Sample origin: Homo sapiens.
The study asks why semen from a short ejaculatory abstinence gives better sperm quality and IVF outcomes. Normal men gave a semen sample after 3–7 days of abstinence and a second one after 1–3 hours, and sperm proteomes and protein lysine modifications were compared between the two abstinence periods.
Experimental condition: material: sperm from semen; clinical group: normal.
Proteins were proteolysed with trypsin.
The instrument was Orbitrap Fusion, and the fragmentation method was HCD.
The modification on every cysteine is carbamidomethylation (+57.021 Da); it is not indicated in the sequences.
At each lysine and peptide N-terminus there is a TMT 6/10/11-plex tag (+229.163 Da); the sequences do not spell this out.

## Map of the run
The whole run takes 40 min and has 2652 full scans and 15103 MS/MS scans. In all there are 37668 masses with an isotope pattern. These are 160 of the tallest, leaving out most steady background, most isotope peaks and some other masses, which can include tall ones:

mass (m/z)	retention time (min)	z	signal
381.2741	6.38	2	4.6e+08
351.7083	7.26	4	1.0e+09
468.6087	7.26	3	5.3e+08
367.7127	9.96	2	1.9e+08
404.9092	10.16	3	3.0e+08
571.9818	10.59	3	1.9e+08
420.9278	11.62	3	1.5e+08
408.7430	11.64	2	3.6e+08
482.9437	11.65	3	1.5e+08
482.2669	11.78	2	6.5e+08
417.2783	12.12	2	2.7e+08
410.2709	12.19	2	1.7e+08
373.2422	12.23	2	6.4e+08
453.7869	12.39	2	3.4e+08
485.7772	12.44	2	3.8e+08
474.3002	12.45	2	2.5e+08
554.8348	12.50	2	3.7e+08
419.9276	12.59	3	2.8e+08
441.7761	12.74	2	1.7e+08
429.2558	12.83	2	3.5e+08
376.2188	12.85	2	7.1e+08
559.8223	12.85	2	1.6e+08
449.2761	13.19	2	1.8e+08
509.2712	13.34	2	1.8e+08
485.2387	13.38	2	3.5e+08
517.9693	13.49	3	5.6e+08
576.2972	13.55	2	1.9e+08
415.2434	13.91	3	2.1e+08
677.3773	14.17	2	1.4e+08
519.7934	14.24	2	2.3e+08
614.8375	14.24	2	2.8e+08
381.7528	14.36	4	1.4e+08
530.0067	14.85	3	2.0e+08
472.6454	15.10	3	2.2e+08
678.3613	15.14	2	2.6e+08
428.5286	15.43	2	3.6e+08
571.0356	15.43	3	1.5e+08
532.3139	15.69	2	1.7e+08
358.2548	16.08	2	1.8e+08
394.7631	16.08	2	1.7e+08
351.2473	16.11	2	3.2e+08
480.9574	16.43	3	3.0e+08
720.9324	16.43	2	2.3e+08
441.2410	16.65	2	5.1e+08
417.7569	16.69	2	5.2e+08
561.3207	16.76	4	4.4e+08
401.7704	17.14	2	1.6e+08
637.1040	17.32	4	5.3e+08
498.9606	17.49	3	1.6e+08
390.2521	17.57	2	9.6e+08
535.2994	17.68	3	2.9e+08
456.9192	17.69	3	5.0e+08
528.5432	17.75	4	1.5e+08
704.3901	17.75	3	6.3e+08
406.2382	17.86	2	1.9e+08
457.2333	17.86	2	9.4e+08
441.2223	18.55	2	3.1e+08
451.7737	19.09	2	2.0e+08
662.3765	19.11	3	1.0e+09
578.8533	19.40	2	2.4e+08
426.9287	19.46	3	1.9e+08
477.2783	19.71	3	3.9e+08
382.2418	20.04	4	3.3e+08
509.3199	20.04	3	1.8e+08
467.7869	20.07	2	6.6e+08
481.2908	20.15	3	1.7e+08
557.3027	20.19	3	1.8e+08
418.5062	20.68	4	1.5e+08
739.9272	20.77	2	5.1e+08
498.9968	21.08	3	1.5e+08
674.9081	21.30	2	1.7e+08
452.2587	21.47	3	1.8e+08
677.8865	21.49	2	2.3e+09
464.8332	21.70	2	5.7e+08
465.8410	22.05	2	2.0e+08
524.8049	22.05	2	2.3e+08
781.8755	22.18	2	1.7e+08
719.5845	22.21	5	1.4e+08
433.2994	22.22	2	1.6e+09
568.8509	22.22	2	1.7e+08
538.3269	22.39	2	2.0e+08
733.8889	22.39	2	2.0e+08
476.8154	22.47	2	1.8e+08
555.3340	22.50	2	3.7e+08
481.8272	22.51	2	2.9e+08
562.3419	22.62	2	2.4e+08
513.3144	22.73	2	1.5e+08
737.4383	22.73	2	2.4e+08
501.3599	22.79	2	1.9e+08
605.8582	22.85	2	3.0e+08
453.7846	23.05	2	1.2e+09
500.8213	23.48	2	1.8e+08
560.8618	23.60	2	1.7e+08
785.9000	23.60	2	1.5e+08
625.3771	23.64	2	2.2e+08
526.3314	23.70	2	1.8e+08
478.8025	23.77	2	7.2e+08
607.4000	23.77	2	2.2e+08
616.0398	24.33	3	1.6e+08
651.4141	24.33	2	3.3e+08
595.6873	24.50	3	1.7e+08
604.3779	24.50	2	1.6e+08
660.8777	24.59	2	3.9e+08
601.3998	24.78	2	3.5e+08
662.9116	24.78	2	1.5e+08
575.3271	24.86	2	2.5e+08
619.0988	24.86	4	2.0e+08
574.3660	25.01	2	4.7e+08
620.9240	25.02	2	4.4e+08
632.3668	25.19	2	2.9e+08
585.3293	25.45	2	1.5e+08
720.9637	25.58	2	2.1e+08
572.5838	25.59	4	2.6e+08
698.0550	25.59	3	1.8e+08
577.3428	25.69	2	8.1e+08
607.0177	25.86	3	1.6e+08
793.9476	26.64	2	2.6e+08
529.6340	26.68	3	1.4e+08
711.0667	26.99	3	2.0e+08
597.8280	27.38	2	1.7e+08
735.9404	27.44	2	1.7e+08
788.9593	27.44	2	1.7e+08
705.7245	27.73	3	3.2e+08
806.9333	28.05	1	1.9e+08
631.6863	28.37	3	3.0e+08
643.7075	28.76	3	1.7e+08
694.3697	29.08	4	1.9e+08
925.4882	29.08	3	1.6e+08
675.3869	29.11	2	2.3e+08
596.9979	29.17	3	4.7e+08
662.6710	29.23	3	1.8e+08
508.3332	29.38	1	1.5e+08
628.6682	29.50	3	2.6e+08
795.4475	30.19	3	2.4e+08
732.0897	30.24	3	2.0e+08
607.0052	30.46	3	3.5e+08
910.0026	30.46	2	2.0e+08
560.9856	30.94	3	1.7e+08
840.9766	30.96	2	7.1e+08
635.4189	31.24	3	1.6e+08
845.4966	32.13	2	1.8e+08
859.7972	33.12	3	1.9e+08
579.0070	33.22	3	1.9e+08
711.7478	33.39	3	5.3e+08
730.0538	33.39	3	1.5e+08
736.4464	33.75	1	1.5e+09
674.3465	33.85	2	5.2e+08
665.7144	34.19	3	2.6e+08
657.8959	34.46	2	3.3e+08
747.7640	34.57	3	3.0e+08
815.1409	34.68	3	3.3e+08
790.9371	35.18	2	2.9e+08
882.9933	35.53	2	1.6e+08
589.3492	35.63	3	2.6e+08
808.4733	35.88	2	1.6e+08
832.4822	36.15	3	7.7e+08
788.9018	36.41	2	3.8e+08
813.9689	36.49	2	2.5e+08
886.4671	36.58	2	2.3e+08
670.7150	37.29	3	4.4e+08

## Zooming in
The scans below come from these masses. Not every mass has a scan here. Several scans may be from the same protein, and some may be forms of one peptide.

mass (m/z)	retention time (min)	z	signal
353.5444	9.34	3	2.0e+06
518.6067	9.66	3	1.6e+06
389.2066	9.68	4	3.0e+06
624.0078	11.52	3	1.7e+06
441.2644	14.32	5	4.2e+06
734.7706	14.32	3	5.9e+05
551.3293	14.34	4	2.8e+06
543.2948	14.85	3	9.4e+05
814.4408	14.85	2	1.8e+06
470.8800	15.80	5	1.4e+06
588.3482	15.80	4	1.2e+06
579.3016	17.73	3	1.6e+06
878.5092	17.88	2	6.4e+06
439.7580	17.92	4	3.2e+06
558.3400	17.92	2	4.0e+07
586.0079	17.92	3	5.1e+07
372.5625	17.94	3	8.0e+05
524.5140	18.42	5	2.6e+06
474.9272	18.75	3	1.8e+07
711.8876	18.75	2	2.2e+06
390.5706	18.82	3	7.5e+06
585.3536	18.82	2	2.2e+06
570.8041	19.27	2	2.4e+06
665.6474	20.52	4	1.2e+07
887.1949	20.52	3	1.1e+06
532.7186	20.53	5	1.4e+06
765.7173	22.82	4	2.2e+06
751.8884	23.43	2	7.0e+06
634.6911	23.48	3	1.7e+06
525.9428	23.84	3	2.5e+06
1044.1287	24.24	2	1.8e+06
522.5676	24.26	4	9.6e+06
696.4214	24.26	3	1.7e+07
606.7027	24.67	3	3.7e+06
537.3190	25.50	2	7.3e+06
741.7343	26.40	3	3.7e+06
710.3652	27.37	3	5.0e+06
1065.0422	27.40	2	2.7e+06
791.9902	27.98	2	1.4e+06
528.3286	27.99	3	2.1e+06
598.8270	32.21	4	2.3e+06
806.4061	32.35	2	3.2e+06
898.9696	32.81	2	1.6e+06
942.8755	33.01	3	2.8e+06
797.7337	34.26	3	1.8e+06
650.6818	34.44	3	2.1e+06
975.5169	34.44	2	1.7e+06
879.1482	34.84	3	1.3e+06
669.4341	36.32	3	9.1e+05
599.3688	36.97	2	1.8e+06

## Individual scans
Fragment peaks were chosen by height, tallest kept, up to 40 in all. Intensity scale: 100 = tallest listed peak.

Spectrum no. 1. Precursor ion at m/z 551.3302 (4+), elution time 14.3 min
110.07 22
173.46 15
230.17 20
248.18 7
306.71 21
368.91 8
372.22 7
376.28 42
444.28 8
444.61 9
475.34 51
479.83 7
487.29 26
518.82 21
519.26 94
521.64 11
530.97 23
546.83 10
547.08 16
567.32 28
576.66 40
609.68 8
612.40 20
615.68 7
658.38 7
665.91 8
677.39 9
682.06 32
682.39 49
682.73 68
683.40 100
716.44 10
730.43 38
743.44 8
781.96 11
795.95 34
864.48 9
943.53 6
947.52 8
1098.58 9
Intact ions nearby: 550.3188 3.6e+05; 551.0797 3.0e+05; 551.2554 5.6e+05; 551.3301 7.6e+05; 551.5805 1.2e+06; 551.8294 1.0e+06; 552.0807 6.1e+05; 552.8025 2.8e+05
Proposed peptide: KCKPEEMHVK
Assignment confidence: very high
Fragment matches: 376.28 -> y1+ | 475.34 -> y2+ | 612.40 -> y3+ | 306.71 -> y3++ | 743.44 -> y4+ | 372.22 -> y4++ | 1098.58 -> y7+ | 368.91 -> b3+++ | 665.91 -> b5++ | 444.28 -> b5+++ | 730.43 -> b6++ | 487.29 -> b6+++ | 795.95 -> b7++ | 530.97 -> b7+++ | 864.48 -> b8++ | 576.66 -> b8+++ | 609.68 -> b9+++ | 546.83 -> parent-H2O++++ | 547.08 -> parent-NH3++++ | 110.07 -> imm H | 230.17 -> tag ion | 444.61 -> b5+++ 13C

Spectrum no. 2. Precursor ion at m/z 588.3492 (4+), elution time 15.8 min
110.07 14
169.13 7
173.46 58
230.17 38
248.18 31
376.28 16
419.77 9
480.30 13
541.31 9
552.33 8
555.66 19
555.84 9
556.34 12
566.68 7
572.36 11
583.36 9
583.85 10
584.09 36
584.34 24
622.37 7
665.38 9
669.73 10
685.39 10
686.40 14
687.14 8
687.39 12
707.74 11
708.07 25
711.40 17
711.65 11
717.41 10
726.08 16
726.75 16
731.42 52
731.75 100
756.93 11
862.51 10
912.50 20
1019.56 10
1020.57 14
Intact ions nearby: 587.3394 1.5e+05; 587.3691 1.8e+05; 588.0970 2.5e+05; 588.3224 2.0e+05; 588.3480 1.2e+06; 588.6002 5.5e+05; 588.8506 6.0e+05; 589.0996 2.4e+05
Proposed peptide: NHKNEKPEFYK
Assignment confidence: very high
Fragment matches: 376.28 -> y1+ | 686.40 -> y3+ | 912.50 -> y5+ | 756.93 -> y8++ | 669.73 -> y10+++ | 419.77 -> b3++ | 541.31 -> b5++ | 480.30 -> b6+++ | 555.66 -> b8+++ | 583.85 -> parent-H2O++++ | 584.09 -> parent-NH3++++ | 110.07 -> imm H | 230.17 -> tag ion | 584.34 -> parent-NH3++++ 13C

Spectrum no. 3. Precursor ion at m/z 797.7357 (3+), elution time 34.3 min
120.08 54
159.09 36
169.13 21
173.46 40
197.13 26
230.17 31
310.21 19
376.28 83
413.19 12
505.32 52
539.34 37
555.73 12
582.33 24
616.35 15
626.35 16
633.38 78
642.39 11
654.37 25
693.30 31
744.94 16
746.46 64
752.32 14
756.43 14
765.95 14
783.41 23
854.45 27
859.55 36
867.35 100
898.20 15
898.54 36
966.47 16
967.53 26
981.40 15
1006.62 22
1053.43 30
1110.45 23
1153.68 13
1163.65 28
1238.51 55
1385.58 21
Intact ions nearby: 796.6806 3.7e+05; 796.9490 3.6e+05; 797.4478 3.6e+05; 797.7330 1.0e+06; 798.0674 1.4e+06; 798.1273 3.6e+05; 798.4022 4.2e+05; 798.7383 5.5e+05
Proposed peptide: TCCTDWGQFFLIQEK
Assignment confidence: very high
Fragment matches: 376.28 -> y1+ | 505.32 -> y2+ | 633.38 -> y3+ | 746.46 -> y4+ | 859.55 -> y5+ | 1006.62 -> y6+ | 1153.68 -> y7+ | 752.32 -> b4+ | 867.35 -> b5+ | 1053.43 -> b6+ | 1110.45 -> b7+ | 1238.51 -> b8+ | 1385.58 -> b9+ | 616.35 -> y3-NH3+ | 120.08 -> imm F | 159.09 -> imm W | 230.17 -> tag ion

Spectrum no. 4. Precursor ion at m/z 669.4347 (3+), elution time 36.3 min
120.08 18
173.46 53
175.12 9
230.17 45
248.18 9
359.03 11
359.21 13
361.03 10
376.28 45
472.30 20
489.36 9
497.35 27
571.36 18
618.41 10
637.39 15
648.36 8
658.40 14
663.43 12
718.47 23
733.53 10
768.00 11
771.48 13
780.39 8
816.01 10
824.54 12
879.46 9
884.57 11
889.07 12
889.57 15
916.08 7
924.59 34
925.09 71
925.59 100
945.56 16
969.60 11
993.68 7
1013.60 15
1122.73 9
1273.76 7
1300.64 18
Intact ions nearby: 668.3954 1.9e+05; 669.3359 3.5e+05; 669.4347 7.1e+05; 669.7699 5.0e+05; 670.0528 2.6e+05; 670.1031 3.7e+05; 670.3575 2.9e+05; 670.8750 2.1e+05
Proposed peptide: ELVSLIEFLKK
Assignment confidence: very high
Fragment matches: 376.28 -> y1+ | 733.53 -> y2+ | 993.68 -> y4+ | 497.35 -> y4++ | 1122.73 -> y5+ | 618.41 -> y6++ | 718.47 -> y8++ | 768.00 -> y9++ | 824.54 -> y10++ | 359.21 -> b1+ | 472.30 -> b2+ | 571.36 -> b3+ | 658.40 -> b4+ | 771.48 -> b5+ | 884.57 -> b6+ | 1013.60 -> b7+ | 1273.76 -> b9+ | 816.01 -> b10++ | 663.43 -> parent-H2O+++ | 120.08 -> imm F | 230.17 -> tag ion

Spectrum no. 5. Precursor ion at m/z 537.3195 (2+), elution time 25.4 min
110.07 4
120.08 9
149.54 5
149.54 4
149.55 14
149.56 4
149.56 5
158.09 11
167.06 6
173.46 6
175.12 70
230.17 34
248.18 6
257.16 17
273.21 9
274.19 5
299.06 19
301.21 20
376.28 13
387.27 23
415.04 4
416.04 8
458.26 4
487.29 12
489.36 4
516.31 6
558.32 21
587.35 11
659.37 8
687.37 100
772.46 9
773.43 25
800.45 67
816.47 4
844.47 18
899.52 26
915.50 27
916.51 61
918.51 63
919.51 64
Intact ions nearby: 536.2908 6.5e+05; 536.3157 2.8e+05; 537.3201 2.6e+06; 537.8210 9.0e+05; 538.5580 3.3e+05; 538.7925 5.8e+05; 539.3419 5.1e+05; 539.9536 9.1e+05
Proposed peptide: AWAEIVR
Assignment confidence: very high
Fragment matches: 175.12 -> y1+ | 274.19 -> y2+ | 387.27 -> y3+ | 516.31 -> y4+ | 587.35 -> y5+ | 773.43 -> y6+ | 301.21 -> b1+ | 487.29 -> b2+ | 558.32 -> b3+ | 687.37 -> b4+ | 800.45 -> b5+ | 899.52 -> b6+ | 158.09 -> y1-NH3+ | 257.16 -> y2-NH3+ | 273.21 -> a1+ | 659.37 -> a4+ | 772.46 -> a5+ | 230.17 -> tag ion

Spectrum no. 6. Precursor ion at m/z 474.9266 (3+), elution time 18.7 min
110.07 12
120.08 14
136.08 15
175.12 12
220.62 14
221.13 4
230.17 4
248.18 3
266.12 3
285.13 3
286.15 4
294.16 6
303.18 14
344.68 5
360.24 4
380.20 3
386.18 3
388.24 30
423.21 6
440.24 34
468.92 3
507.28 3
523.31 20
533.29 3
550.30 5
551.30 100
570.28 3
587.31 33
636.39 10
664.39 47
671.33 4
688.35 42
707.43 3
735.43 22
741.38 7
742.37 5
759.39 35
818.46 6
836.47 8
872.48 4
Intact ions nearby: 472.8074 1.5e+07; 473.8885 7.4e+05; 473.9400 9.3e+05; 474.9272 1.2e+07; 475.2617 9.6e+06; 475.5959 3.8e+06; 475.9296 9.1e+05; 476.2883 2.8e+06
Proposed peptide: GTYLATFHQR
Assignment confidence: very high
Fragment matches: 175.12 -> y1+ | 303.18 -> y2+ | 440.24 -> y3+ | 220.62 -> y3++ | 587.31 -> y4+ | 294.16 -> y4++ | 688.35 -> y5+ | 344.68 -> y5++ | 759.39 -> y6+ | 380.20 -> y6++ | 872.48 -> y7+ | 388.24 -> b2+ | 551.30 -> b3+ | 664.39 -> b4+ | 735.43 -> b5+ | 836.47 -> b6+ | 286.15 -> y2-NH3+ | 423.21 -> y3-NH3+ | 570.28 -> y4-NH3+ | 671.33 -> y5-NH3+ | 741.38 -> y6-H2O+ | 533.29 -> b3-H2O+ | 818.46 -> b6-H2O+ | 360.24 -> a2+ | 523.31 -> a3+ | 636.39 -> a4+ | 707.43 -> a5+ | 468.92 -> parent-H2O+++ | 266.12 -> internal HQ | 285.13 -> internal FH | 386.18 -> internal TFH | 110.07 -> imm H | 120.08 -> imm F | 136.08 -> imm Y | 230.17 -> tag ion

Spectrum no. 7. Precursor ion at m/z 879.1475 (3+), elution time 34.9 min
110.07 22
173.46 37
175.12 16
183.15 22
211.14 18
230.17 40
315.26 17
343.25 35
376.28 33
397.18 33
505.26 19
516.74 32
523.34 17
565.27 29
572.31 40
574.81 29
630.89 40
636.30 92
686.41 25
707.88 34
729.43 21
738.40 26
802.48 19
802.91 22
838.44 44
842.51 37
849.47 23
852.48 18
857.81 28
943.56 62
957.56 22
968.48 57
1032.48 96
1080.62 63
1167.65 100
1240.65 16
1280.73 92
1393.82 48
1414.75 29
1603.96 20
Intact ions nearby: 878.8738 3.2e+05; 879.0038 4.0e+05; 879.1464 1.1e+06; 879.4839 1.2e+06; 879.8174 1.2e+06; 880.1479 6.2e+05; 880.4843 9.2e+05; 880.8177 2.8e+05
Proposed peptide: M(+15.99)QMPQGNPLLLSHTLQELLAR
Assignment confidence: very high
Fragment matches: 175.12 -> y1+ | 729.43 -> y6+ | 842.51 -> y7+ | 943.56 -> y8+ | 1080.62 -> y9+ | 1167.65 -> y10+ | 1280.73 -> y11+ | 1393.82 -> y12+ | 1603.96 -> y14+ | 802.48 -> y14++ | 505.26 -> b2+ | 636.30 -> b3+ | 1032.48 -> b7+ | 572.31 -> b3-CH4SO+ | 968.48 -> b7-CH4SO+ | 857.81 -> parent-CH4SO+++ | 183.15 -> internal PL-CO | 211.14 -> internal PL | 397.18 -> internal PQGN | 110.07 -> imm H | 230.17 -> tag ion

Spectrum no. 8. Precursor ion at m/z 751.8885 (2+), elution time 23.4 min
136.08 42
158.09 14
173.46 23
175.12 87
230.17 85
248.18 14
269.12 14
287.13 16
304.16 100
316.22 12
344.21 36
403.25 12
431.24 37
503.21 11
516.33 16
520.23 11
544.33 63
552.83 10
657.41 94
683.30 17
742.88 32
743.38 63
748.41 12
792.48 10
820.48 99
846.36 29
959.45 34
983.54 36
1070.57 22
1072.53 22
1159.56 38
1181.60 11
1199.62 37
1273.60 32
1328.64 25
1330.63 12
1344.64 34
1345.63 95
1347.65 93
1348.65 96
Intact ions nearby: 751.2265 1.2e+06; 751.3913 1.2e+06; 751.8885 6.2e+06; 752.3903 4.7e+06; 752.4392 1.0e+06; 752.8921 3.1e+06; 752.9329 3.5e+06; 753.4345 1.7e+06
Proposed peptide: NSLLYYSEER
Assignment confidence: very high
Fragment matches: 175.12 -> y1+ | 304.16 -> y2+ | 520.23 -> y4+ | 683.30 -> y5+ | 846.36 -> y6+ | 959.45 -> y7+ | 1072.53 -> y8+ | 1159.56 -> y9+ | 344.21 -> b1+ | 431.24 -> b2+ | 544.33 -> b3+ | 657.41 -> b4+ | 820.48 -> b5+ | 983.54 -> b6+ | 1070.57 -> b7+ | 1199.62 -> b8+ | 1328.64 -> b9+ | 158.09 -> y1-NH3+ | 287.13 -> y2-NH3+ | 503.21 -> y4-NH3+ | 1181.60 -> b8-H2O+ | 316.22 -> a1+ | 403.25 -> a2+ | 516.33 -> a3+ | 792.48 -> a5+ | 742.88 -> parent-H2O++ | 743.38 -> parent-NH3++ | 136.08 -> imm Y | 230.17 -> tag ion

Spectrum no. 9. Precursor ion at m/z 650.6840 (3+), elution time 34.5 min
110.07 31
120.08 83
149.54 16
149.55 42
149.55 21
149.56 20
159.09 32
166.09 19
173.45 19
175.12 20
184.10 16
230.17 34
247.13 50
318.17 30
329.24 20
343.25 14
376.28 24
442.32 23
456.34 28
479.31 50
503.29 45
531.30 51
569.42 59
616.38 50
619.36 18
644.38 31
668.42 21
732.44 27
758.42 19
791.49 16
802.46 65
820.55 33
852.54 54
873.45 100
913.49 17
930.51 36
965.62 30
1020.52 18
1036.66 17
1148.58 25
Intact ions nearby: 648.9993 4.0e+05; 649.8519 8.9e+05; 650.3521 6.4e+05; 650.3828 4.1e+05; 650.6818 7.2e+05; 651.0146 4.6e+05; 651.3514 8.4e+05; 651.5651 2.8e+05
Proposed peptide: VSDLNDFQWISQLR
Assignment confidence: very high
Fragment matches: 175.12 -> y1+ | 503.29 -> y4+ | 616.38 -> y5+ | 802.46 -> y6+ | 930.51 -> y7+ | 329.24 -> b1+ | 531.30 -> b3+ | 644.38 -> b4+ | 758.42 -> b5+ | 873.45 -> b6+ | 1020.52 -> b7+ | 1148.58 -> b8+ | 913.49 -> y7-NH3+ | 120.08 -> imm F | 159.09 -> imm W | 230.17 -> tag ion

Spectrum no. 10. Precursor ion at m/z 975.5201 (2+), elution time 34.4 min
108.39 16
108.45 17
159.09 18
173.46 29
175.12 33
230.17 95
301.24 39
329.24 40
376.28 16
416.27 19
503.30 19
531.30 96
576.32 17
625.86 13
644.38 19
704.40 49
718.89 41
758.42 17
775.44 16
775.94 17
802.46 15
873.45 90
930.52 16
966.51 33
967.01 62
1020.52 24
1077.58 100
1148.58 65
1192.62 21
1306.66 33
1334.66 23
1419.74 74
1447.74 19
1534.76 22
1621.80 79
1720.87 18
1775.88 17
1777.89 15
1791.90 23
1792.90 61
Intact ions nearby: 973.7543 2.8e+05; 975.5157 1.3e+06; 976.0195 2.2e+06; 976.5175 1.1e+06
The same neutral mass as scan 9, at another charge and at about the same time. Recurring here: that scan's b5+, b6+, b7+, b8+, y1+, y4+, y6+ and y7+.
Proposed peptide: VSDLNDFQWISQLR
Assignment confidence: very high
Fragment matches: 175.12 -> y1+ | 503.30 -> y4+ | 802.46 -> y6+ | 930.52 -> y7+ | 1077.58 -> y8+ | 1192.62 -> y9+ | 1306.66 -> y10+ | 1419.74 -> y11+ | 1621.80 -> y13+ | 329.24 -> b1+ | 416.27 -> b2+ | 531.30 -> b3+ | 644.38 -> b4+ | 758.42 -> b5+ | 873.45 -> b6+ | 1020.52 -> b7+ | 1148.58 -> b8+ | 1334.66 -> b9+ | 1447.74 -> b10+ | 1534.76 -> b11+ | 301.24 -> a1+ | 966.51 -> parent-H2O++ | 967.01 -> parent-NH3++ | 159.09 -> imm W | 230.17 -> tag ion

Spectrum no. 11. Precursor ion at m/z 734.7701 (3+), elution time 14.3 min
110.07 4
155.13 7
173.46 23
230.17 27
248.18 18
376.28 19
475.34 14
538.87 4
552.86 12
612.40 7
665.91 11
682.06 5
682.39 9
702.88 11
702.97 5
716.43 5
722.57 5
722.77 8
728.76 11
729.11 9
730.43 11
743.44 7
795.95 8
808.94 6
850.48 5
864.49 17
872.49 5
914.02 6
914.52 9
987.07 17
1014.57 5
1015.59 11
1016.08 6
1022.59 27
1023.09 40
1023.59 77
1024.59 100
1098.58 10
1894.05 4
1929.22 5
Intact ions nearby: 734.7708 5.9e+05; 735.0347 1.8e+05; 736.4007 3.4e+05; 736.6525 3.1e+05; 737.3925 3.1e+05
Same neutral mass as scan 1, in a different charge state and at about the same time. The peaks in common include that scan's b6++, b7++, b8++, y1+, y2+, y3+, y4+ and y7+.
Proposed peptide: KCKPEEMHVK
Assignment confidence: very high
Fragment matches: 376.28 -> y1+ | 475.34 -> y2+ | 612.40 -> y3+ | 743.44 -> y4+ | 872.49 -> y5+ | 1098.58 -> y7+ | 552.86 -> b3++ | 665.91 -> b5++ | 730.43 -> b6++ | 795.95 -> b7++ | 864.49 -> b8++ | 914.02 -> b9++ | 728.76 -> parent-H2O+++ | 110.07 -> imm H | 230.17 -> tag ion | 914.52 -> b9++ 13C

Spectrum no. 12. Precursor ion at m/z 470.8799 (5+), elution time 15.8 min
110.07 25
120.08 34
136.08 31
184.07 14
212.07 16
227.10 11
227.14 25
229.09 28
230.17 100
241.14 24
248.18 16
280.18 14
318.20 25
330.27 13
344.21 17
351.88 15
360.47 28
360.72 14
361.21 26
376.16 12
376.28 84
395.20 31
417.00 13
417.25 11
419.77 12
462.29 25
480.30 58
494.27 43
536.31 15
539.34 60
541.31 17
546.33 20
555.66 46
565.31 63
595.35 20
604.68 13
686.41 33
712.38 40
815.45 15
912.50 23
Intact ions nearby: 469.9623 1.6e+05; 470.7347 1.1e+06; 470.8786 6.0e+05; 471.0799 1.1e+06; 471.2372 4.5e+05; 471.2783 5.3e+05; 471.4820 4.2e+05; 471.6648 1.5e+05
The same neutral mass as scan 2, at another charge and at about the same time. The peaks in common include that scan's b3++, b5++, b6+++, b8+++, y1+, y3+ and y5+.
Proposed peptide: NHKNEKPEFYK
Assignment confidence: very high
Fragment matches: 376.28 -> y1+ | 539.34 -> y2+ | 686.41 -> y3+ | 815.45 -> y4+ | 912.50 -> y5+ | 344.21 -> b1+ | 241.14 -> b2++ | 419.77 -> b3++ | 280.18 -> b3+++ | 318.20 -> b4+++ | 541.31 -> b5++ | 361.21 -> b5+++ | 480.30 -> b6+++ | 555.66 -> b8+++ | 604.68 -> b9+++ | 227.10 -> internal PE | 110.07 -> imm H | 120.08 -> imm F | 136.08 -> imm Y | 230.17 -> tag ion

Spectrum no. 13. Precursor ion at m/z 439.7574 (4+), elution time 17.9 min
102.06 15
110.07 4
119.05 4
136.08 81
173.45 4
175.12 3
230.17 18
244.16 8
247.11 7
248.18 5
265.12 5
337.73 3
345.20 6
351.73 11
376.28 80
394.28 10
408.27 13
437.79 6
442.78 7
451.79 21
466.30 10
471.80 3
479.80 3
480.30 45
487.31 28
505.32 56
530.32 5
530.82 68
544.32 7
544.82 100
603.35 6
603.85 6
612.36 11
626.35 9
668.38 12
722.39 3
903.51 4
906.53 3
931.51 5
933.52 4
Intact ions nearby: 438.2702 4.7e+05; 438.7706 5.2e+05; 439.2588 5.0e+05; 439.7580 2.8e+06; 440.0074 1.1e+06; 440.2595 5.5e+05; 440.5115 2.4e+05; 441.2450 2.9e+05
Proposed peptide: DKLSGEYEK
Assignment confidence: very high
Fragment matches: 376.28 -> y1+ | 505.32 -> y2+ | 668.38 -> y3+ | 345.20 -> b1+ | 351.73 -> b2++ | 408.27 -> b3++ | 451.79 -> b4++ | 480.30 -> b5++ | 544.82 -> b6++ | 626.35 -> b7++ | 487.31 -> y2-H2O+ | 244.16 -> y2-H2O++ | 442.78 -> b4-H2O++ | 102.06 -> imm E | 136.08 -> imm Y | 230.17 -> tag ion

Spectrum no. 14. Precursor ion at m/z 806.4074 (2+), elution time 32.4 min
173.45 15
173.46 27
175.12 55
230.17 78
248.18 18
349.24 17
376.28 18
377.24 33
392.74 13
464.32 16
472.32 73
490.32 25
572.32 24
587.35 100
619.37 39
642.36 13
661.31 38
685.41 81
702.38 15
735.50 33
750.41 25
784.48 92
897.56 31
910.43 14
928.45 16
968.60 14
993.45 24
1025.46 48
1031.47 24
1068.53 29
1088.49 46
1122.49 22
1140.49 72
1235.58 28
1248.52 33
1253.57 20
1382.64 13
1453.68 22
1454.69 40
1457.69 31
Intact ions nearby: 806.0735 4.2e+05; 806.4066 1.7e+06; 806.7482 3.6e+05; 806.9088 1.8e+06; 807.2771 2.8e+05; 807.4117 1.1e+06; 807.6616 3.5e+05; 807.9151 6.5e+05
Proposed peptide: FLEMCN(+0.98)DLLAR
Assignment confidence: very high
Fragment matches: 175.12 -> y1+ | 472.32 -> y4+ | 587.35 -> y5+ | 702.38 -> y6+ | 993.45 -> y8+ | 1122.49 -> y9+ | 1235.58 -> y10+ | 377.24 -> b1+ | 490.32 -> b2+ | 619.37 -> b3+ | 750.41 -> b4+ | 910.43 -> b5+ | 1025.46 -> b6+ | 1140.49 -> b7+ | 1253.57 -> b8+ | 349.24 -> a1+ | 230.17 -> tag ion

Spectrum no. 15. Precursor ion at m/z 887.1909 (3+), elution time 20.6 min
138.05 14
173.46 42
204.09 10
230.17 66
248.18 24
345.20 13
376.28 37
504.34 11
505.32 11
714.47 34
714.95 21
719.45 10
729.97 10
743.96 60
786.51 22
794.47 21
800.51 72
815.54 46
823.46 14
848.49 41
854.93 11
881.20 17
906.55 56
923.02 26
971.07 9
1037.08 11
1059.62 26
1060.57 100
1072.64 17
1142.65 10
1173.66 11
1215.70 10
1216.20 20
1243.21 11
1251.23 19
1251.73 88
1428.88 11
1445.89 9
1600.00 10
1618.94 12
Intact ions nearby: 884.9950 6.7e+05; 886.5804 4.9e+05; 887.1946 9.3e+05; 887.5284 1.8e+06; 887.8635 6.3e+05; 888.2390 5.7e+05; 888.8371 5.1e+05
Proposed peptide: KIDQEGKIPDETLEK
Assignment confidence: very high
Fragment matches: 376.28 -> y1+ | 505.32 -> y2+ | 719.45 -> y4+ | 848.49 -> y5+ | 1060.57 -> y7+ | 1173.66 -> y8+ | 794.47 -> y10++ | 923.02 -> y12++ | 1037.08 -> y14++ | 815.54 -> b3+ | 1072.64 -> b5+ | 743.96 -> b7++ | 1600.00 -> b8+ | 800.51 -> b8++ | 906.55 -> b10++ | 971.07 -> b11++ | 1142.65 -> b14++ | 881.20 -> parent-H2O+++ | 230.17 -> tag ion

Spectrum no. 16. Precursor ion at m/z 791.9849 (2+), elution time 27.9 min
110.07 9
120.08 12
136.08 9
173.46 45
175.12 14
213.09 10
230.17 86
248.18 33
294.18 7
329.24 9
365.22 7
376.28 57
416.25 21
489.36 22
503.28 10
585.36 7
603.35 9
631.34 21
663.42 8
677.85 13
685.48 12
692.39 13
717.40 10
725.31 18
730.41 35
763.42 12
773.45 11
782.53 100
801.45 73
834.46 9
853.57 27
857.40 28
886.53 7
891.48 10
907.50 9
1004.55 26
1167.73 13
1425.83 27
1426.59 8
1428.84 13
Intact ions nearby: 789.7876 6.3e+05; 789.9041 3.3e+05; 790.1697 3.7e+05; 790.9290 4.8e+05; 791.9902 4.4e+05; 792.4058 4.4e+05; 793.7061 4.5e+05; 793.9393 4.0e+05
Proposed peptide: WSQVAPPVLK
Assignment confidence: high
Fragment matches: 376.28 -> y1+ | 489.36 -> y2+ | 685.48 -> y4+ | 782.53 -> y5+ | 853.57 -> y6+ | 1167.73 -> y9+ | 416.25 -> b1+ | 503.28 -> b2+ | 631.34 -> b3+ | 730.41 -> b4+ | 801.45 -> b5+ | 603.35 -> a3+ | 294.18 -> internal PPV | 365.22 -> internal VAPP | 230.17 -> tag ion

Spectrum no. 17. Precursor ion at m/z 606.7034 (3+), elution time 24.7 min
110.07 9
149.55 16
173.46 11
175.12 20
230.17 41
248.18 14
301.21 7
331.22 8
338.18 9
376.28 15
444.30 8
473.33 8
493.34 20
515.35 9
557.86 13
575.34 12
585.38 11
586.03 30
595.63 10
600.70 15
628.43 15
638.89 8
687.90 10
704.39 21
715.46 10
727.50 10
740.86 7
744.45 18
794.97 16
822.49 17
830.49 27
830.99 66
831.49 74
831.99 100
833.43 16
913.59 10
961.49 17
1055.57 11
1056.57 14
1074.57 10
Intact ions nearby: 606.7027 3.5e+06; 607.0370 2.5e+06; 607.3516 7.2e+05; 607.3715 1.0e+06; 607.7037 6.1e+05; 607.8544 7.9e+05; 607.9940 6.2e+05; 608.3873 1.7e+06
Proposed peptide: TIMEEQLVLKR
Assignment confidence: very high
Fragment matches: 175.12 -> y1+ | 493.34 -> y6++ | 557.86 -> y7++ | 687.90 -> y9++ | 744.45 -> y10++ | 331.22 -> b1+ | 444.30 -> b2+ | 575.34 -> b3+ | 704.39 -> b4+ | 833.43 -> b5+ | 961.49 -> b6+ | 1074.57 -> b7+ | 822.49 -> b10++ | 515.35 -> y2-NH3+ | 628.43 -> y3-NH3+ | 727.50 -> y4-NH3+ | 1056.57 -> b7-H2O+ | 600.70 -> parent-H2O+++ | 230.17 -> tag ion

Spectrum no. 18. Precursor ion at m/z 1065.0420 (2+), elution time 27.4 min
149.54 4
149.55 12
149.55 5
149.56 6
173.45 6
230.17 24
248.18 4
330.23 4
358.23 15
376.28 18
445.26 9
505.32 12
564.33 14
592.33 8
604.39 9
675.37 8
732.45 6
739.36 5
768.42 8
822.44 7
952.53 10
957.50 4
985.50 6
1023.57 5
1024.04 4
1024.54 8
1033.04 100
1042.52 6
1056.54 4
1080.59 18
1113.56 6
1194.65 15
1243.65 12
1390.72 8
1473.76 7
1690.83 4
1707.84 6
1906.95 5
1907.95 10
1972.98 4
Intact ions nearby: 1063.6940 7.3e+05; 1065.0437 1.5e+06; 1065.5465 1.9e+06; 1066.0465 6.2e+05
Proposed peptide: QSFM(+15.99)FYGAGYQVEK
Assignment confidence: very high
Fragment matches: 376.28 -> y1+ | 505.32 -> y2+ | 604.39 -> y3+ | 732.45 -> y4+ | 952.53 -> y6+ | 1023.57 -> y7+ | 1080.59 -> y8+ | 1243.65 -> y9+ | 1390.72 -> y10+ | 358.23 -> b1+ | 445.26 -> b2+ | 592.33 -> b3+ | 739.36 -> b4+ | 1473.76 -> y11-CH4SO+ | 675.37 -> b4-CH4SO+ | 822.44 -> b5-CH4SO+ | 985.50 -> b6-CH4SO+ | 1042.52 -> b7-CH4SO+ | 1113.56 -> b8-CH4SO+ | 330.23 -> a1+ | 564.33 -> a3+ | 1033.04 -> parent-CH4SO++ | 230.17 -> tag ion

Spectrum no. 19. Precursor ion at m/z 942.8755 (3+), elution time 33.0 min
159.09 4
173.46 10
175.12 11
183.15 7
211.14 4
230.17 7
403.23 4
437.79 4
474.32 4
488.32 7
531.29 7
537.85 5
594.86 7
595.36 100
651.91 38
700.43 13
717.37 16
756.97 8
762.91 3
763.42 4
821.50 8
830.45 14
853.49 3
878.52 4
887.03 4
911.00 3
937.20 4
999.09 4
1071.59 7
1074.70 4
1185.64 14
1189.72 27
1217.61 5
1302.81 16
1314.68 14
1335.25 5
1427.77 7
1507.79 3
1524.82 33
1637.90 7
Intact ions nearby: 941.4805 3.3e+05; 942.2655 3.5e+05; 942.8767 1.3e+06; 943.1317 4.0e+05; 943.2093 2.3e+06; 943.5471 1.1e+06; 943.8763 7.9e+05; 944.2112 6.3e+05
Proposed peptide: VKTSTVDLPIENQLLWQIDR
Assignment confidence: very high
Fragment matches: 175.12 -> y1+ | 403.23 -> y3+ | 531.29 -> y4+ | 717.37 -> y5+ | 830.45 -> y6+ | 1071.59 -> y8+ | 1185.64 -> y9+ | 1314.68 -> y10+ | 1427.77 -> y11+ | 1524.82 -> y12+ | 762.91 -> y12++ | 1637.90 -> y13+ | 437.79 -> b4++ | 488.32 -> b5++ | 1074.70 -> b6+ | 537.85 -> b6++ | 1189.72 -> b7+ | 595.36 -> b7++ | 1302.81 -> b8+ | 651.91 -> b8++ | 700.43 -> b9++ | 756.97 -> b10++ | 821.50 -> b11++ | 878.52 -> b12++ | 999.09 -> b14++ | 1507.79 -> y12-NH3+ | 937.20 -> parent-NH3+++ | 183.15 -> internal LP-CO | 211.14 -> internal LP | 159.09 -> imm W | 230.17 -> tag ion | 763.42 -> y12++ 13C

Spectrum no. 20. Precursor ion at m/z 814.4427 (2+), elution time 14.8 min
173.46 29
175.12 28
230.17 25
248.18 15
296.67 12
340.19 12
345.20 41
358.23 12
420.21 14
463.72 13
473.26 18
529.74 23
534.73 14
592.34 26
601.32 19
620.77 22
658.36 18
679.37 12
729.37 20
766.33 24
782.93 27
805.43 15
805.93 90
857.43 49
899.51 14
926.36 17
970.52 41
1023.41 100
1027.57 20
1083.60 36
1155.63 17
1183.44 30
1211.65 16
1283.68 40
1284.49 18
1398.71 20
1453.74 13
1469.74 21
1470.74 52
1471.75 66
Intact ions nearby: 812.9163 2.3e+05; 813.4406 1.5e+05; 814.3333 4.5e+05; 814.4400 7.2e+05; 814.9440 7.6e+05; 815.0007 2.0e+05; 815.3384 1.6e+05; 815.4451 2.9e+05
Proposed peptide: DQQQQILQQNR
Assignment confidence: very high
Fragment matches: 175.12 -> y1+ | 658.36 -> y5+ | 899.51 -> y7+ | 1027.57 -> y8+ | 1155.63 -> y9+ | 1283.68 -> y10+ | 345.20 -> b1+ | 473.26 -> b2+ | 601.32 -> b3+ | 729.37 -> b4+ | 857.43 -> b5+ | 970.52 -> b6+ | 1083.60 -> b7+ | 1211.65 -> b8+ | 805.43 -> parent-H2O++ | 805.93 -> parent-NH3++ | 230.17 -> tag ion

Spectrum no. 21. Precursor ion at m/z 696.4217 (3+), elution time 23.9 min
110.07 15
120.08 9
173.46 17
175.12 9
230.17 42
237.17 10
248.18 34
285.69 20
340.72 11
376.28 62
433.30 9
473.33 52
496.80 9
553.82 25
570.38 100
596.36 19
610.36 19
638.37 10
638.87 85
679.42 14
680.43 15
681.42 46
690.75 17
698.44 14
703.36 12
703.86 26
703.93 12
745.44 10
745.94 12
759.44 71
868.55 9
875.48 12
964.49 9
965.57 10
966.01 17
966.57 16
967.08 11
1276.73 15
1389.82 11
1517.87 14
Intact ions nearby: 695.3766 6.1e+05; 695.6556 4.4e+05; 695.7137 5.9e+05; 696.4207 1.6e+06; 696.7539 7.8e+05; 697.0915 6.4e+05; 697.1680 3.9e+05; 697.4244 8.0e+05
Proposed peptide: EKFENLGIQPPK
Assignment confidence: very high
Fragment matches: 376.28 -> y1+ | 473.33 -> y2+ | 237.17 -> y2++ | 570.38 -> y3+ | 285.69 -> y3++ | 698.44 -> y4+ | 868.55 -> y6+ | 496.80 -> b4++ | 553.82 -> b5++ | 610.36 -> b6++ | 1276.73 -> b7+ | 638.87 -> b7++ | 1389.82 -> b8+ | 1517.87 -> b9+ | 759.44 -> b9++ | 680.43 -> y4-H2O+ | 681.42 -> y4-NH3+ | 690.75 -> parent-NH3+++ | 120.08 -> imm F | 230.17 -> tag ion

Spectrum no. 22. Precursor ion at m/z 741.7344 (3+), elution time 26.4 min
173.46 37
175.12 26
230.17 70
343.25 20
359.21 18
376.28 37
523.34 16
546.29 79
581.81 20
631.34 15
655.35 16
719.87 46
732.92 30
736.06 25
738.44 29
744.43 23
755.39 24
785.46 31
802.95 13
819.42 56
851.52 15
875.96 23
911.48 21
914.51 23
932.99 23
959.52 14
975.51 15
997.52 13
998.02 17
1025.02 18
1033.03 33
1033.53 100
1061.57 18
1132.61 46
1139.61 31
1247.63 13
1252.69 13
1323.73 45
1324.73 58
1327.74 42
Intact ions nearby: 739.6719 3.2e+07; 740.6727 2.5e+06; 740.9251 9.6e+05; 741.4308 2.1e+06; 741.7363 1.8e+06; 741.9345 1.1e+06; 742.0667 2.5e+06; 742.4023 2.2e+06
Proposed peptide: EMEKDAFEAQLAQVR
Assignment confidence: very high
Fragment matches: 175.12 -> y1+ | 785.46 -> y7+ | 914.51 -> y8+ | 1061.57 -> y9+ | 1132.61 -> y10+ | 1247.63 -> y11+ | 802.95 -> y12++ | 932.99 -> y14++ | 359.21 -> b1+ | 546.29 -> b5++ | 581.81 -> b6++ | 655.35 -> b7++ | 719.87 -> b8++ | 755.39 -> b9++ | 819.42 -> b10++ | 875.96 -> b11++ | 911.48 -> b12++ | 975.51 -> b13++ | 736.06 -> parent-NH3+++ | 230.17 -> tag ion

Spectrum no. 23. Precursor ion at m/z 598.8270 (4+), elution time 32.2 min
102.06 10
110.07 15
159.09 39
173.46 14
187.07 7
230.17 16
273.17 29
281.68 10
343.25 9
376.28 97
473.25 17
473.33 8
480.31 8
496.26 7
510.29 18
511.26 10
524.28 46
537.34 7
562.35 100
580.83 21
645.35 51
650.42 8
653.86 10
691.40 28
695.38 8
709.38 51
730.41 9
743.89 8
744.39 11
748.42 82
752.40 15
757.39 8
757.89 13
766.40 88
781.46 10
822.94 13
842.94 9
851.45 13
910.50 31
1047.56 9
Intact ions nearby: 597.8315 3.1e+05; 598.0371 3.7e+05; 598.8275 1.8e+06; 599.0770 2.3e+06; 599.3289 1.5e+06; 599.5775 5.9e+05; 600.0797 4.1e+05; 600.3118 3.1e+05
Proposed peptide: LHGLMEHLEQNLGEWK
Assignment confidence: very high
Fragment matches: 376.28 -> y1+ | 562.35 -> y2+ | 281.68 -> y2++ | 691.40 -> y3+ | 748.42 -> y4+ | 343.25 -> b1+ | 480.31 -> b2+ | 537.34 -> b3+ | 650.42 -> b4+ | 781.46 -> b5+ | 910.50 -> b6+ | 1047.56 -> b7+ | 524.28 -> b7++ | 580.83 -> b8++ | 645.35 -> b9++ | 709.38 -> b10++ | 473.25 -> b10+++ | 766.40 -> b11++ | 511.26 -> b11+++ | 822.94 -> b12++ | 851.45 -> b13++ | 273.17 -> y2-NH3++ | 730.41 -> y4-H2O+ | 757.39 -> b11-H2O++ | 757.89 -> b11-NH3++ | 842.94 -> b13-NH3++ | 187.07 -> internal GE | 102.06 -> imm E | 110.07 -> imm H | 159.09 -> imm W | 230.17 -> tag ion

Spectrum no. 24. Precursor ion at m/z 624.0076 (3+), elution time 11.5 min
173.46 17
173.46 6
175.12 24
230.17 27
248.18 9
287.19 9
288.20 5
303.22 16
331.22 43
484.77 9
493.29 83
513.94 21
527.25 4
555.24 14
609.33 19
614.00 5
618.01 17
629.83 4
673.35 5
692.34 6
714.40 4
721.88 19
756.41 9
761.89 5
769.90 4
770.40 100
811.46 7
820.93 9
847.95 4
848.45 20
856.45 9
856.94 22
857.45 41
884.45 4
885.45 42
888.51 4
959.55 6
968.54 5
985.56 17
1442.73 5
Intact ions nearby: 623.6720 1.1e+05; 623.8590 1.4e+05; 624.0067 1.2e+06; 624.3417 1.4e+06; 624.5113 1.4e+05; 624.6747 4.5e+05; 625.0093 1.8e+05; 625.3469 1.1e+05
Proposed peptide: TPPSSGEPPKSGDR
Assignment confidence: very high
Fragment matches: 175.12 -> y1+ | 888.51 -> y6+ | 985.56 -> y7+ | 493.29 -> y7++ | 629.83 -> y10++ | 673.35 -> y11++ | 721.88 -> y12++ | 770.40 -> y13++ | 513.94 -> y13+++ | 331.22 -> b1+ | 756.41 -> b6+ | 885.45 -> b7+ | 848.45 -> b13++ | 968.54 -> y7-NH3+ | 484.77 -> y7-NH3++ | 761.89 -> y13-NH3++ | 303.22 -> a1+ | 618.01 -> parent-H2O+++ | 555.24 -> internal PPSSGE | 714.40 -> internal PKSGD | 811.46 -> internal PPKSGD | 230.17 -> tag ion

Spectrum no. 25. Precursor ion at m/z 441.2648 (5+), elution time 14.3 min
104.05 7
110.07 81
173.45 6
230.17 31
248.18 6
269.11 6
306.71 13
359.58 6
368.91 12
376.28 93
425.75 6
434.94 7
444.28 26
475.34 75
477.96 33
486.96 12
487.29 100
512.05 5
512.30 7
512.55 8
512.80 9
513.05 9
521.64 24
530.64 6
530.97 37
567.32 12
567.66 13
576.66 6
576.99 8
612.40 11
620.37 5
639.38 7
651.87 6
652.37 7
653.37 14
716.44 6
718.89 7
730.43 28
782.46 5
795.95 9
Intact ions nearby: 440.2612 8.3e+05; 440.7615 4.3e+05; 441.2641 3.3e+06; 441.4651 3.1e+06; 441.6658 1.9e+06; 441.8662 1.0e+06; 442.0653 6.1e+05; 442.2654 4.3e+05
The same neutral mass as scan 11, in a different charge state and at about the same time. Recurring here: scan 11's b6++, b7++, y1+, y2+ and y3+.
Proposed peptide: KCKPEEMHVK
Assignment confidence: very high
Fragment matches: 376.28 -> y1+ | 475.34 -> y2+ | 612.40 -> y3+ | 306.71 -> y3++ | 368.91 -> b3+++ | 444.28 -> b5+++ | 730.43 -> b6++ | 487.29 -> b6+++ | 795.95 -> b7++ | 530.97 -> b7+++ | 576.66 -> b8+++ | 269.11 -> internal MH | 104.05 -> imm M | 110.07 -> imm H | 230.17 -> tag ion | 576.99 -> b8+++ 13C

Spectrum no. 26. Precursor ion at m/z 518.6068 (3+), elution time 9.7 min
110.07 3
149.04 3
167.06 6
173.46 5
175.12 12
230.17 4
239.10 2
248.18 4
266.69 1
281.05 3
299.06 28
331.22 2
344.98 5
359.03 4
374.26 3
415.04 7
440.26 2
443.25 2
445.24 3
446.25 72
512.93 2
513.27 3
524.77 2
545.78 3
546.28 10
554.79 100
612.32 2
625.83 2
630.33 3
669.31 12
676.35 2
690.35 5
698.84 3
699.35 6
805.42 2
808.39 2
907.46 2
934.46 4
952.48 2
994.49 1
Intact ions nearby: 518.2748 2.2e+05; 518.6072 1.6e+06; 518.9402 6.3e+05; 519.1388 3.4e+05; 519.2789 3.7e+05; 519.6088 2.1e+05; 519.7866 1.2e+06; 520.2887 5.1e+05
Proposed peptide: TDPSVRPMHER
Assignment confidence: very high
Fragment matches: 175.12 -> y1+ | 669.31 -> y5+ | 554.79 -> y9++ | 331.22 -> b1+ | 446.25 -> b2+ | 630.33 -> b4+ | 443.25 -> b6++ | 625.83 -> b9++ | 690.35 -> b10++ | 808.39 -> y6-NH3+ | 907.46 -> y7-NH3+ | 994.49 -> y8-NH3+ | 545.78 -> y9-H2O++ | 546.28 -> y9-NH3++ | 612.32 -> b4-H2O+ | 512.93 -> parent-NH3+++ | 440.26 -> internal PSVR | 110.07 -> imm H | 230.17 -> tag ion | 513.27 -> parent-NH3+++ 13C

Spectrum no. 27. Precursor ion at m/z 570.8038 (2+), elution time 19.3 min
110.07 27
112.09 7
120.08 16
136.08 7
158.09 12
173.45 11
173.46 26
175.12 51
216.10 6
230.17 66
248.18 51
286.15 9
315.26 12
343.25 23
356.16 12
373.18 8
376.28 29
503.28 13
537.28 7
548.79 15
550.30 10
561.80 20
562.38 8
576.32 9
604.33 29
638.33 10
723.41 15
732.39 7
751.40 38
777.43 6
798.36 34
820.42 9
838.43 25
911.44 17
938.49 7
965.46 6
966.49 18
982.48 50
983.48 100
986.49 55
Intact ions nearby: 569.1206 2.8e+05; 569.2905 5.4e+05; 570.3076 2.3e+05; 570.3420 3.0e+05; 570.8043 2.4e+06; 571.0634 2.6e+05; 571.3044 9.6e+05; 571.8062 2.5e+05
Proposed peptide: LCTFSQR
Assignment confidence: very high
Fragment matches: 175.12 -> y1+ | 537.28 -> y4+ | 638.33 -> y5+ | 798.36 -> y6+ | 343.25 -> b1+ | 503.28 -> b2+ | 604.33 -> b3+ | 751.40 -> b4+ | 838.43 -> b5+ | 966.49 -> b6+ | 158.09 -> y1-NH3+ | 286.15 -> y2-NH3+ | 373.18 -> y3-NH3+ | 820.42 -> b5-H2O+ | 315.26 -> a1+ | 723.41 -> a4+ | 938.49 -> a6+ | 561.80 -> parent-H2O++ | 112.09 -> imm R-NH3 | 120.08 -> imm F | 230.17 -> tag ion

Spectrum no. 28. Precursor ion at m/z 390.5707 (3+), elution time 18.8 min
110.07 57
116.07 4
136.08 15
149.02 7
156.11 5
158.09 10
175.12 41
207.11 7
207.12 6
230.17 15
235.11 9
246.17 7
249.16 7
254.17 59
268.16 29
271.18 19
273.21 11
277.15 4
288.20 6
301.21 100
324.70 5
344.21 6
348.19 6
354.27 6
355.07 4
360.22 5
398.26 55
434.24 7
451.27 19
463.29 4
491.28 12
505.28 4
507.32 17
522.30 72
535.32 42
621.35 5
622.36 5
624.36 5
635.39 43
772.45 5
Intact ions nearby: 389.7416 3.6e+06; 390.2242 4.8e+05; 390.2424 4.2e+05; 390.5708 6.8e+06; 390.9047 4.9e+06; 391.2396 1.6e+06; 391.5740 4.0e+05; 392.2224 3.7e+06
Proposed peptide: APHLAYLR
Assignment confidence: very high
Fragment matches: 175.12 -> y1+ | 288.20 -> y2+ | 451.27 -> y3+ | 522.30 -> y4+ | 635.39 -> y5+ | 772.45 -> y6+ | 301.21 -> b1+ | 398.26 -> b2+ | 535.32 -> b3+ | 268.16 -> b3++ | 324.70 -> b4++ | 360.22 -> b5++ | 158.09 -> y1-NH3+ | 271.18 -> y2-NH3+ | 434.24 -> y3-NH3+ | 505.28 -> y4-NH3+ | 273.21 -> a1+ | 507.32 -> a3+ | 207.11 -> internal AY-CO | 235.11 -> internal AY | 249.16 -> internal YL-CO | 277.15 -> internal YL | 348.19 -> internal LAY | 110.07 -> imm H | 136.08 -> imm Y | 230.17 -> tag ion

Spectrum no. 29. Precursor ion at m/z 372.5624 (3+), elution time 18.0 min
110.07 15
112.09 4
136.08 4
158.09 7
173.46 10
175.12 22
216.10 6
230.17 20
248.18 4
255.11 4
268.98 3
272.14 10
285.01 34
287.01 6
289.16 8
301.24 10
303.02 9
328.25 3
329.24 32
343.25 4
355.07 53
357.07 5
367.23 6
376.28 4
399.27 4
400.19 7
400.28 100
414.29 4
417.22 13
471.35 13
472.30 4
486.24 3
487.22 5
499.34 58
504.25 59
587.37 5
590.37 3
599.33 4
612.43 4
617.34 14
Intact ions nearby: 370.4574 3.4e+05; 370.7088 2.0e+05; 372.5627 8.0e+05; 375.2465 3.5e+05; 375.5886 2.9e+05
Proposed peptide: VAVLSQNR
Assignment confidence: very high
Fragment matches: 175.12 -> y1+ | 289.16 -> y2+ | 417.22 -> y3+ | 504.25 -> y4+ | 617.34 -> y5+ | 329.24 -> b1+ | 400.28 -> b2+ | 499.34 -> b3+ | 612.43 -> b4+ | 158.09 -> y1-NH3+ | 272.14 -> y2-NH3+ | 400.19 -> y3-NH3+ | 486.24 -> y4-H2O+ | 487.22 -> y4-NH3+ | 599.33 -> y5-H2O+ | 301.24 -> a1+ | 471.35 -> a3+ | 216.10 -> internal SQ | 112.09 -> imm R-NH3 | 230.17 -> tag ion

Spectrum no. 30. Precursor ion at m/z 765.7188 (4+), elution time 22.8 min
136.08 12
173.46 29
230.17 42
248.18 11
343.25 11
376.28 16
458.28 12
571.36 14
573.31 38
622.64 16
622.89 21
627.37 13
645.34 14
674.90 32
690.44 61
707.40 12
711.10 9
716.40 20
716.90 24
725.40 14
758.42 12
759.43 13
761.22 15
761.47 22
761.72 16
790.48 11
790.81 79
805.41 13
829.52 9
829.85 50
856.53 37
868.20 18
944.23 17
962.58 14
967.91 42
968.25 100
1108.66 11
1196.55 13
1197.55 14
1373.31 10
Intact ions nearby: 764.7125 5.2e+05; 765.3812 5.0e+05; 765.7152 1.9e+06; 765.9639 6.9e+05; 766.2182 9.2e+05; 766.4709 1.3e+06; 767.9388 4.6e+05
Proposed peptide: IDDKPVKIDKWDGSAVK
Assignment confidence: high
Fragment matches: 376.28 -> y1+ | 690.44 -> y5+ | 674.90 -> y8++ | 829.85 -> y14+++ | 622.64 -> y14++++ | 868.20 -> y15+++ | 343.25 -> b1+ | 458.28 -> b2+ | 573.31 -> b3+ | 856.53 -> b9++ | 571.36 -> b9+++ | 790.81 -> b12+++ | 761.22 -> parent-H2O++++ | 761.47 -> parent-NH3++++ | 716.40 -> internal KWDG | 230.17 -> tag ion | 622.89 -> y14++++ 13C | 761.72 -> parent-NH3++++ 13C

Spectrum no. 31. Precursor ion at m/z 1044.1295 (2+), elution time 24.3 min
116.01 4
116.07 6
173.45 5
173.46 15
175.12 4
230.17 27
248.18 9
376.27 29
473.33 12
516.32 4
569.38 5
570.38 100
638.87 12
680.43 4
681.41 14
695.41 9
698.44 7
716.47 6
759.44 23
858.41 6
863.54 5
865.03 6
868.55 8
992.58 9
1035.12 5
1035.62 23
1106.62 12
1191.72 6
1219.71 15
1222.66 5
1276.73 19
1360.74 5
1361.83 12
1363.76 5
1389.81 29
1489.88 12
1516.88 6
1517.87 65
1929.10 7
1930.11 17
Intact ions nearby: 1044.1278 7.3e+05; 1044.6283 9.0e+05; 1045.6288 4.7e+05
Same neutral mass as scan 21, in a different charge state and at about the same time. Recurring here: that scan's b8+, b9+, b9++, y1+, y2+, y3+, y4+ and y6+.
Proposed peptide: EKFENLGIQPPK
Assignment confidence: very high
Fragment matches: 376.27 -> y1+ | 473.33 -> y2+ | 570.38 -> y3+ | 698.44 -> y4+ | 868.55 -> y6+ | 865.03 -> y11++ | 716.47 -> b2+ | 863.54 -> b3+ | 992.58 -> b4+ | 1106.62 -> b5+ | 1219.71 -> b6+ | 1276.73 -> b7+ | 638.87 -> b7++ | 1389.81 -> b8+ | 695.41 -> b8++ | 1517.87 -> b9+ | 759.44 -> b9++ | 680.43 -> y4-H2O+ | 681.41 -> y4-NH3+ | 1191.72 -> a6+ | 1361.83 -> a8+ | 1489.88 -> a9+ | 1035.12 -> parent-H2O++ | 1035.62 -> parent-NH3++ | 230.17 -> tag ion

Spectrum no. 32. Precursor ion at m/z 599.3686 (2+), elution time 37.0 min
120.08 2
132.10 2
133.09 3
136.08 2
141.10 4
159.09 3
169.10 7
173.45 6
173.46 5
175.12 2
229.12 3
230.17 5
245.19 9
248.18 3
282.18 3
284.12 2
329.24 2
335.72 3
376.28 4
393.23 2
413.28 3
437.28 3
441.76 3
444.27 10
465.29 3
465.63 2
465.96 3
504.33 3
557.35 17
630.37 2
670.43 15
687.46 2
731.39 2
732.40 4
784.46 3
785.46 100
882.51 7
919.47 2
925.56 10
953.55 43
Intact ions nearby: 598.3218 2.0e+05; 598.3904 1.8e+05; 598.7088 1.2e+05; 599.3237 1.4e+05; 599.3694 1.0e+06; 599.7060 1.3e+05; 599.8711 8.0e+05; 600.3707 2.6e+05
Proposed peptide: VDILDPALL
Assignment confidence: very high
Fragment matches: 132.10 -> y1+ | 245.19 -> y2+ | 413.28 -> y4+ | 329.24 -> b1+ | 444.27 -> b2+ | 557.35 -> b3+ | 670.43 -> b4+ | 785.46 -> b5+ | 882.51 -> b6+ | 953.55 -> b7+ | 925.56 -> a7+ | 141.10 -> internal PA-CO | 169.10 -> internal PA | 229.12 -> internal DI | 282.18 -> internal PAL | 284.12 -> internal DPA | 230.17 -> tag ion

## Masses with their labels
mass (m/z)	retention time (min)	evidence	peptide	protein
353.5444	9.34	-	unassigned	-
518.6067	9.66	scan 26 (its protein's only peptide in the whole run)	TDPSVRPMHER	OCIAD1 (rests on one peptide)
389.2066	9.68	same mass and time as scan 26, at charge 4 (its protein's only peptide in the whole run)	TDPSVRPMHER	OCIAD1 (rests on one peptide)
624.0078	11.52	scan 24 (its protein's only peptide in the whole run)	TPPSSGEPPKSGDR	MAPT (rests on one peptide)
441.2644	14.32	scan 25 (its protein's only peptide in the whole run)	KCKPEEMHVK	DEFB126 (rests on one peptide)
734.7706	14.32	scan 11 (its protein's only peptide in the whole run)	KCKPEEMHVK	DEFB126 (rests on one peptide)
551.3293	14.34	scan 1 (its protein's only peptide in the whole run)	KCKPEEMHVK	DEFB126 (rests on one peptide)
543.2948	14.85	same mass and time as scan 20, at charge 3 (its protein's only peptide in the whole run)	DQQQQILQQNR	CEP295NL (rests on one peptide)
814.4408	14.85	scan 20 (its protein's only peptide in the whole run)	DQQQQILQQNR	CEP295NL (rests on one peptide)
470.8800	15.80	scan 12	NHKNEKPEFYK	CCDC81
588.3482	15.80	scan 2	NHKNEKPEFYK	CCDC81
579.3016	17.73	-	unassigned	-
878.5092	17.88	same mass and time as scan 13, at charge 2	DKLSGEYEK	HSPA4
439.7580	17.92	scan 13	DKLSGEYEK	HSPA4
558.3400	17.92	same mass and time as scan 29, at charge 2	VAVLSQNR	ACAT2
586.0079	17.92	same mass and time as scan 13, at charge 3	DKLSGEYEK	HSPA4
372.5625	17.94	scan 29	VAVLSQNR	ACAT2
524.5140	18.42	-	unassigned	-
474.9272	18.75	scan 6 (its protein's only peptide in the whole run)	GTYLATFHQR	EIF3B (rests on one peptide)
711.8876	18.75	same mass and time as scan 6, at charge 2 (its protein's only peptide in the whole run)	GTYLATFHQR	EIF3B (rests on one peptide)
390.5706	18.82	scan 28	APHLAYLR	ACAT2
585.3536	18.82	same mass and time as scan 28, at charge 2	APHLAYLR	ACAT2
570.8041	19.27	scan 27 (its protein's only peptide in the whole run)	LCTFSQR	TBC1D7 (rests on one peptide)
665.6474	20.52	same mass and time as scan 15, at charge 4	KIDQEGKIPDETLEK	ACAD9
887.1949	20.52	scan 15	KIDQEGKIPDETLEK	ACAD9
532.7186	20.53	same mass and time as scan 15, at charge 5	KIDQEGKIPDETLEK	ACAD9
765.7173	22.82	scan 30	IDDKPVKIDKWDGSAVK	SPCS2
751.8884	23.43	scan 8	NSLLYYSEER	CCDC81
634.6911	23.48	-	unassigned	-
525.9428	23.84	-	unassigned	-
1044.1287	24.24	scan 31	EKFENLGIQPPK	PSMC3
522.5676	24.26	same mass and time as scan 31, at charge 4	EKFENLGIQPPK	PSMC3
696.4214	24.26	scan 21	EKFENLGIQPPK	PSMC3
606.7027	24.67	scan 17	TIMEEQLVLKR	ACAD9
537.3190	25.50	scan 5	AWAEIVR	DNAH3
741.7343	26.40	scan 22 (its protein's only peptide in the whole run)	EMEKDAFEAQLAQVR	CFAP157 (rests on one peptide)
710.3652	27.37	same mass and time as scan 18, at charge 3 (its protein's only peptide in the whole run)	QSFM(+15.99)FYGAGYQVEK	TMPRSS2 (rests on one peptide)
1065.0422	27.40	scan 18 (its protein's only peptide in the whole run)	QSFM(+15.99)FYGAGYQVEK	TMPRSS2 (rests on one peptide)
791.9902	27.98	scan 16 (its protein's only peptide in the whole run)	WSQVAPPVLK	EMC1 (rests on one peptide)
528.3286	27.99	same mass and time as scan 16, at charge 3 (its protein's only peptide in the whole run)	WSQVAPPVLK	EMC1 (rests on one peptide)
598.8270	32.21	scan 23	LHGLMEHLEQNLGEWK	DNAH3
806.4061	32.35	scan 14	FLEMCN(+0.98)DLLAR	HSPA4
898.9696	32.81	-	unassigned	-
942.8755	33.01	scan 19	VKTSTVDLPIENQLLWQIDR	HSPA4
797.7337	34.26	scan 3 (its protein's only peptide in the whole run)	TCCTDWGQFFLIQEK	SLC37A4 (rests on one peptide)
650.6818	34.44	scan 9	VSDLNDFQWISQLR	DNAH3
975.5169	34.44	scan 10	VSDLNDFQWISQLR	DNAH3
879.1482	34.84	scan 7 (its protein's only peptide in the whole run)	M(+15.99)QMPQGNPLLLSHTLQELLAR	SNX8 (rests on one peptide)
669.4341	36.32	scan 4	ELVSLIEFLKK	DNAH3
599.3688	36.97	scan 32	VDILDPALL	PSMC3

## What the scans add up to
- Scans 2, 8 and 12: 2 peptides of Coiled-coil domain-containing protein 81 (CCDC81, Q6ZN84). These scans cover residues 336-345 and 397-407 of its 652 residues.
- Scans 4, 5, 9, 10 and 23: 4 peptides of Dynein axonemal heavy chain 3 (DNAH3, Q8TD57). These scans cover residues 721-731, 1359-1372, 3419-3425 and 3432-3447 of its 4116 residues.
- Scans 13, 14 and 19: 3 peptides of Heat shock 70 kDa protein 4 (HSPA4, P34932). These scans cover residues 306-316, 572-591 and 630-638 of its 840 residues.
- Scans 15 and 17: 2 peptides of Complex I assembly factor ACAD9, mitochondrial (ACAD9, Q9H845). These scans cover residues 86-100 and 522-532 of its 621 residues.
- Scans 21, 31 and 32: 2 peptides of 26S proteasome regulatory subunit 6A (PSMC3, P17980). These scans cover residues 210-221 and 335-343 of its 439 residues.
- Scans 28 and 29: 2 peptides of Acetyl-CoA acetyltransferase, cytosolic (ACAT2, Q9BWD1). These scans cover residues 125-132 and 181-188 of its 397 residues.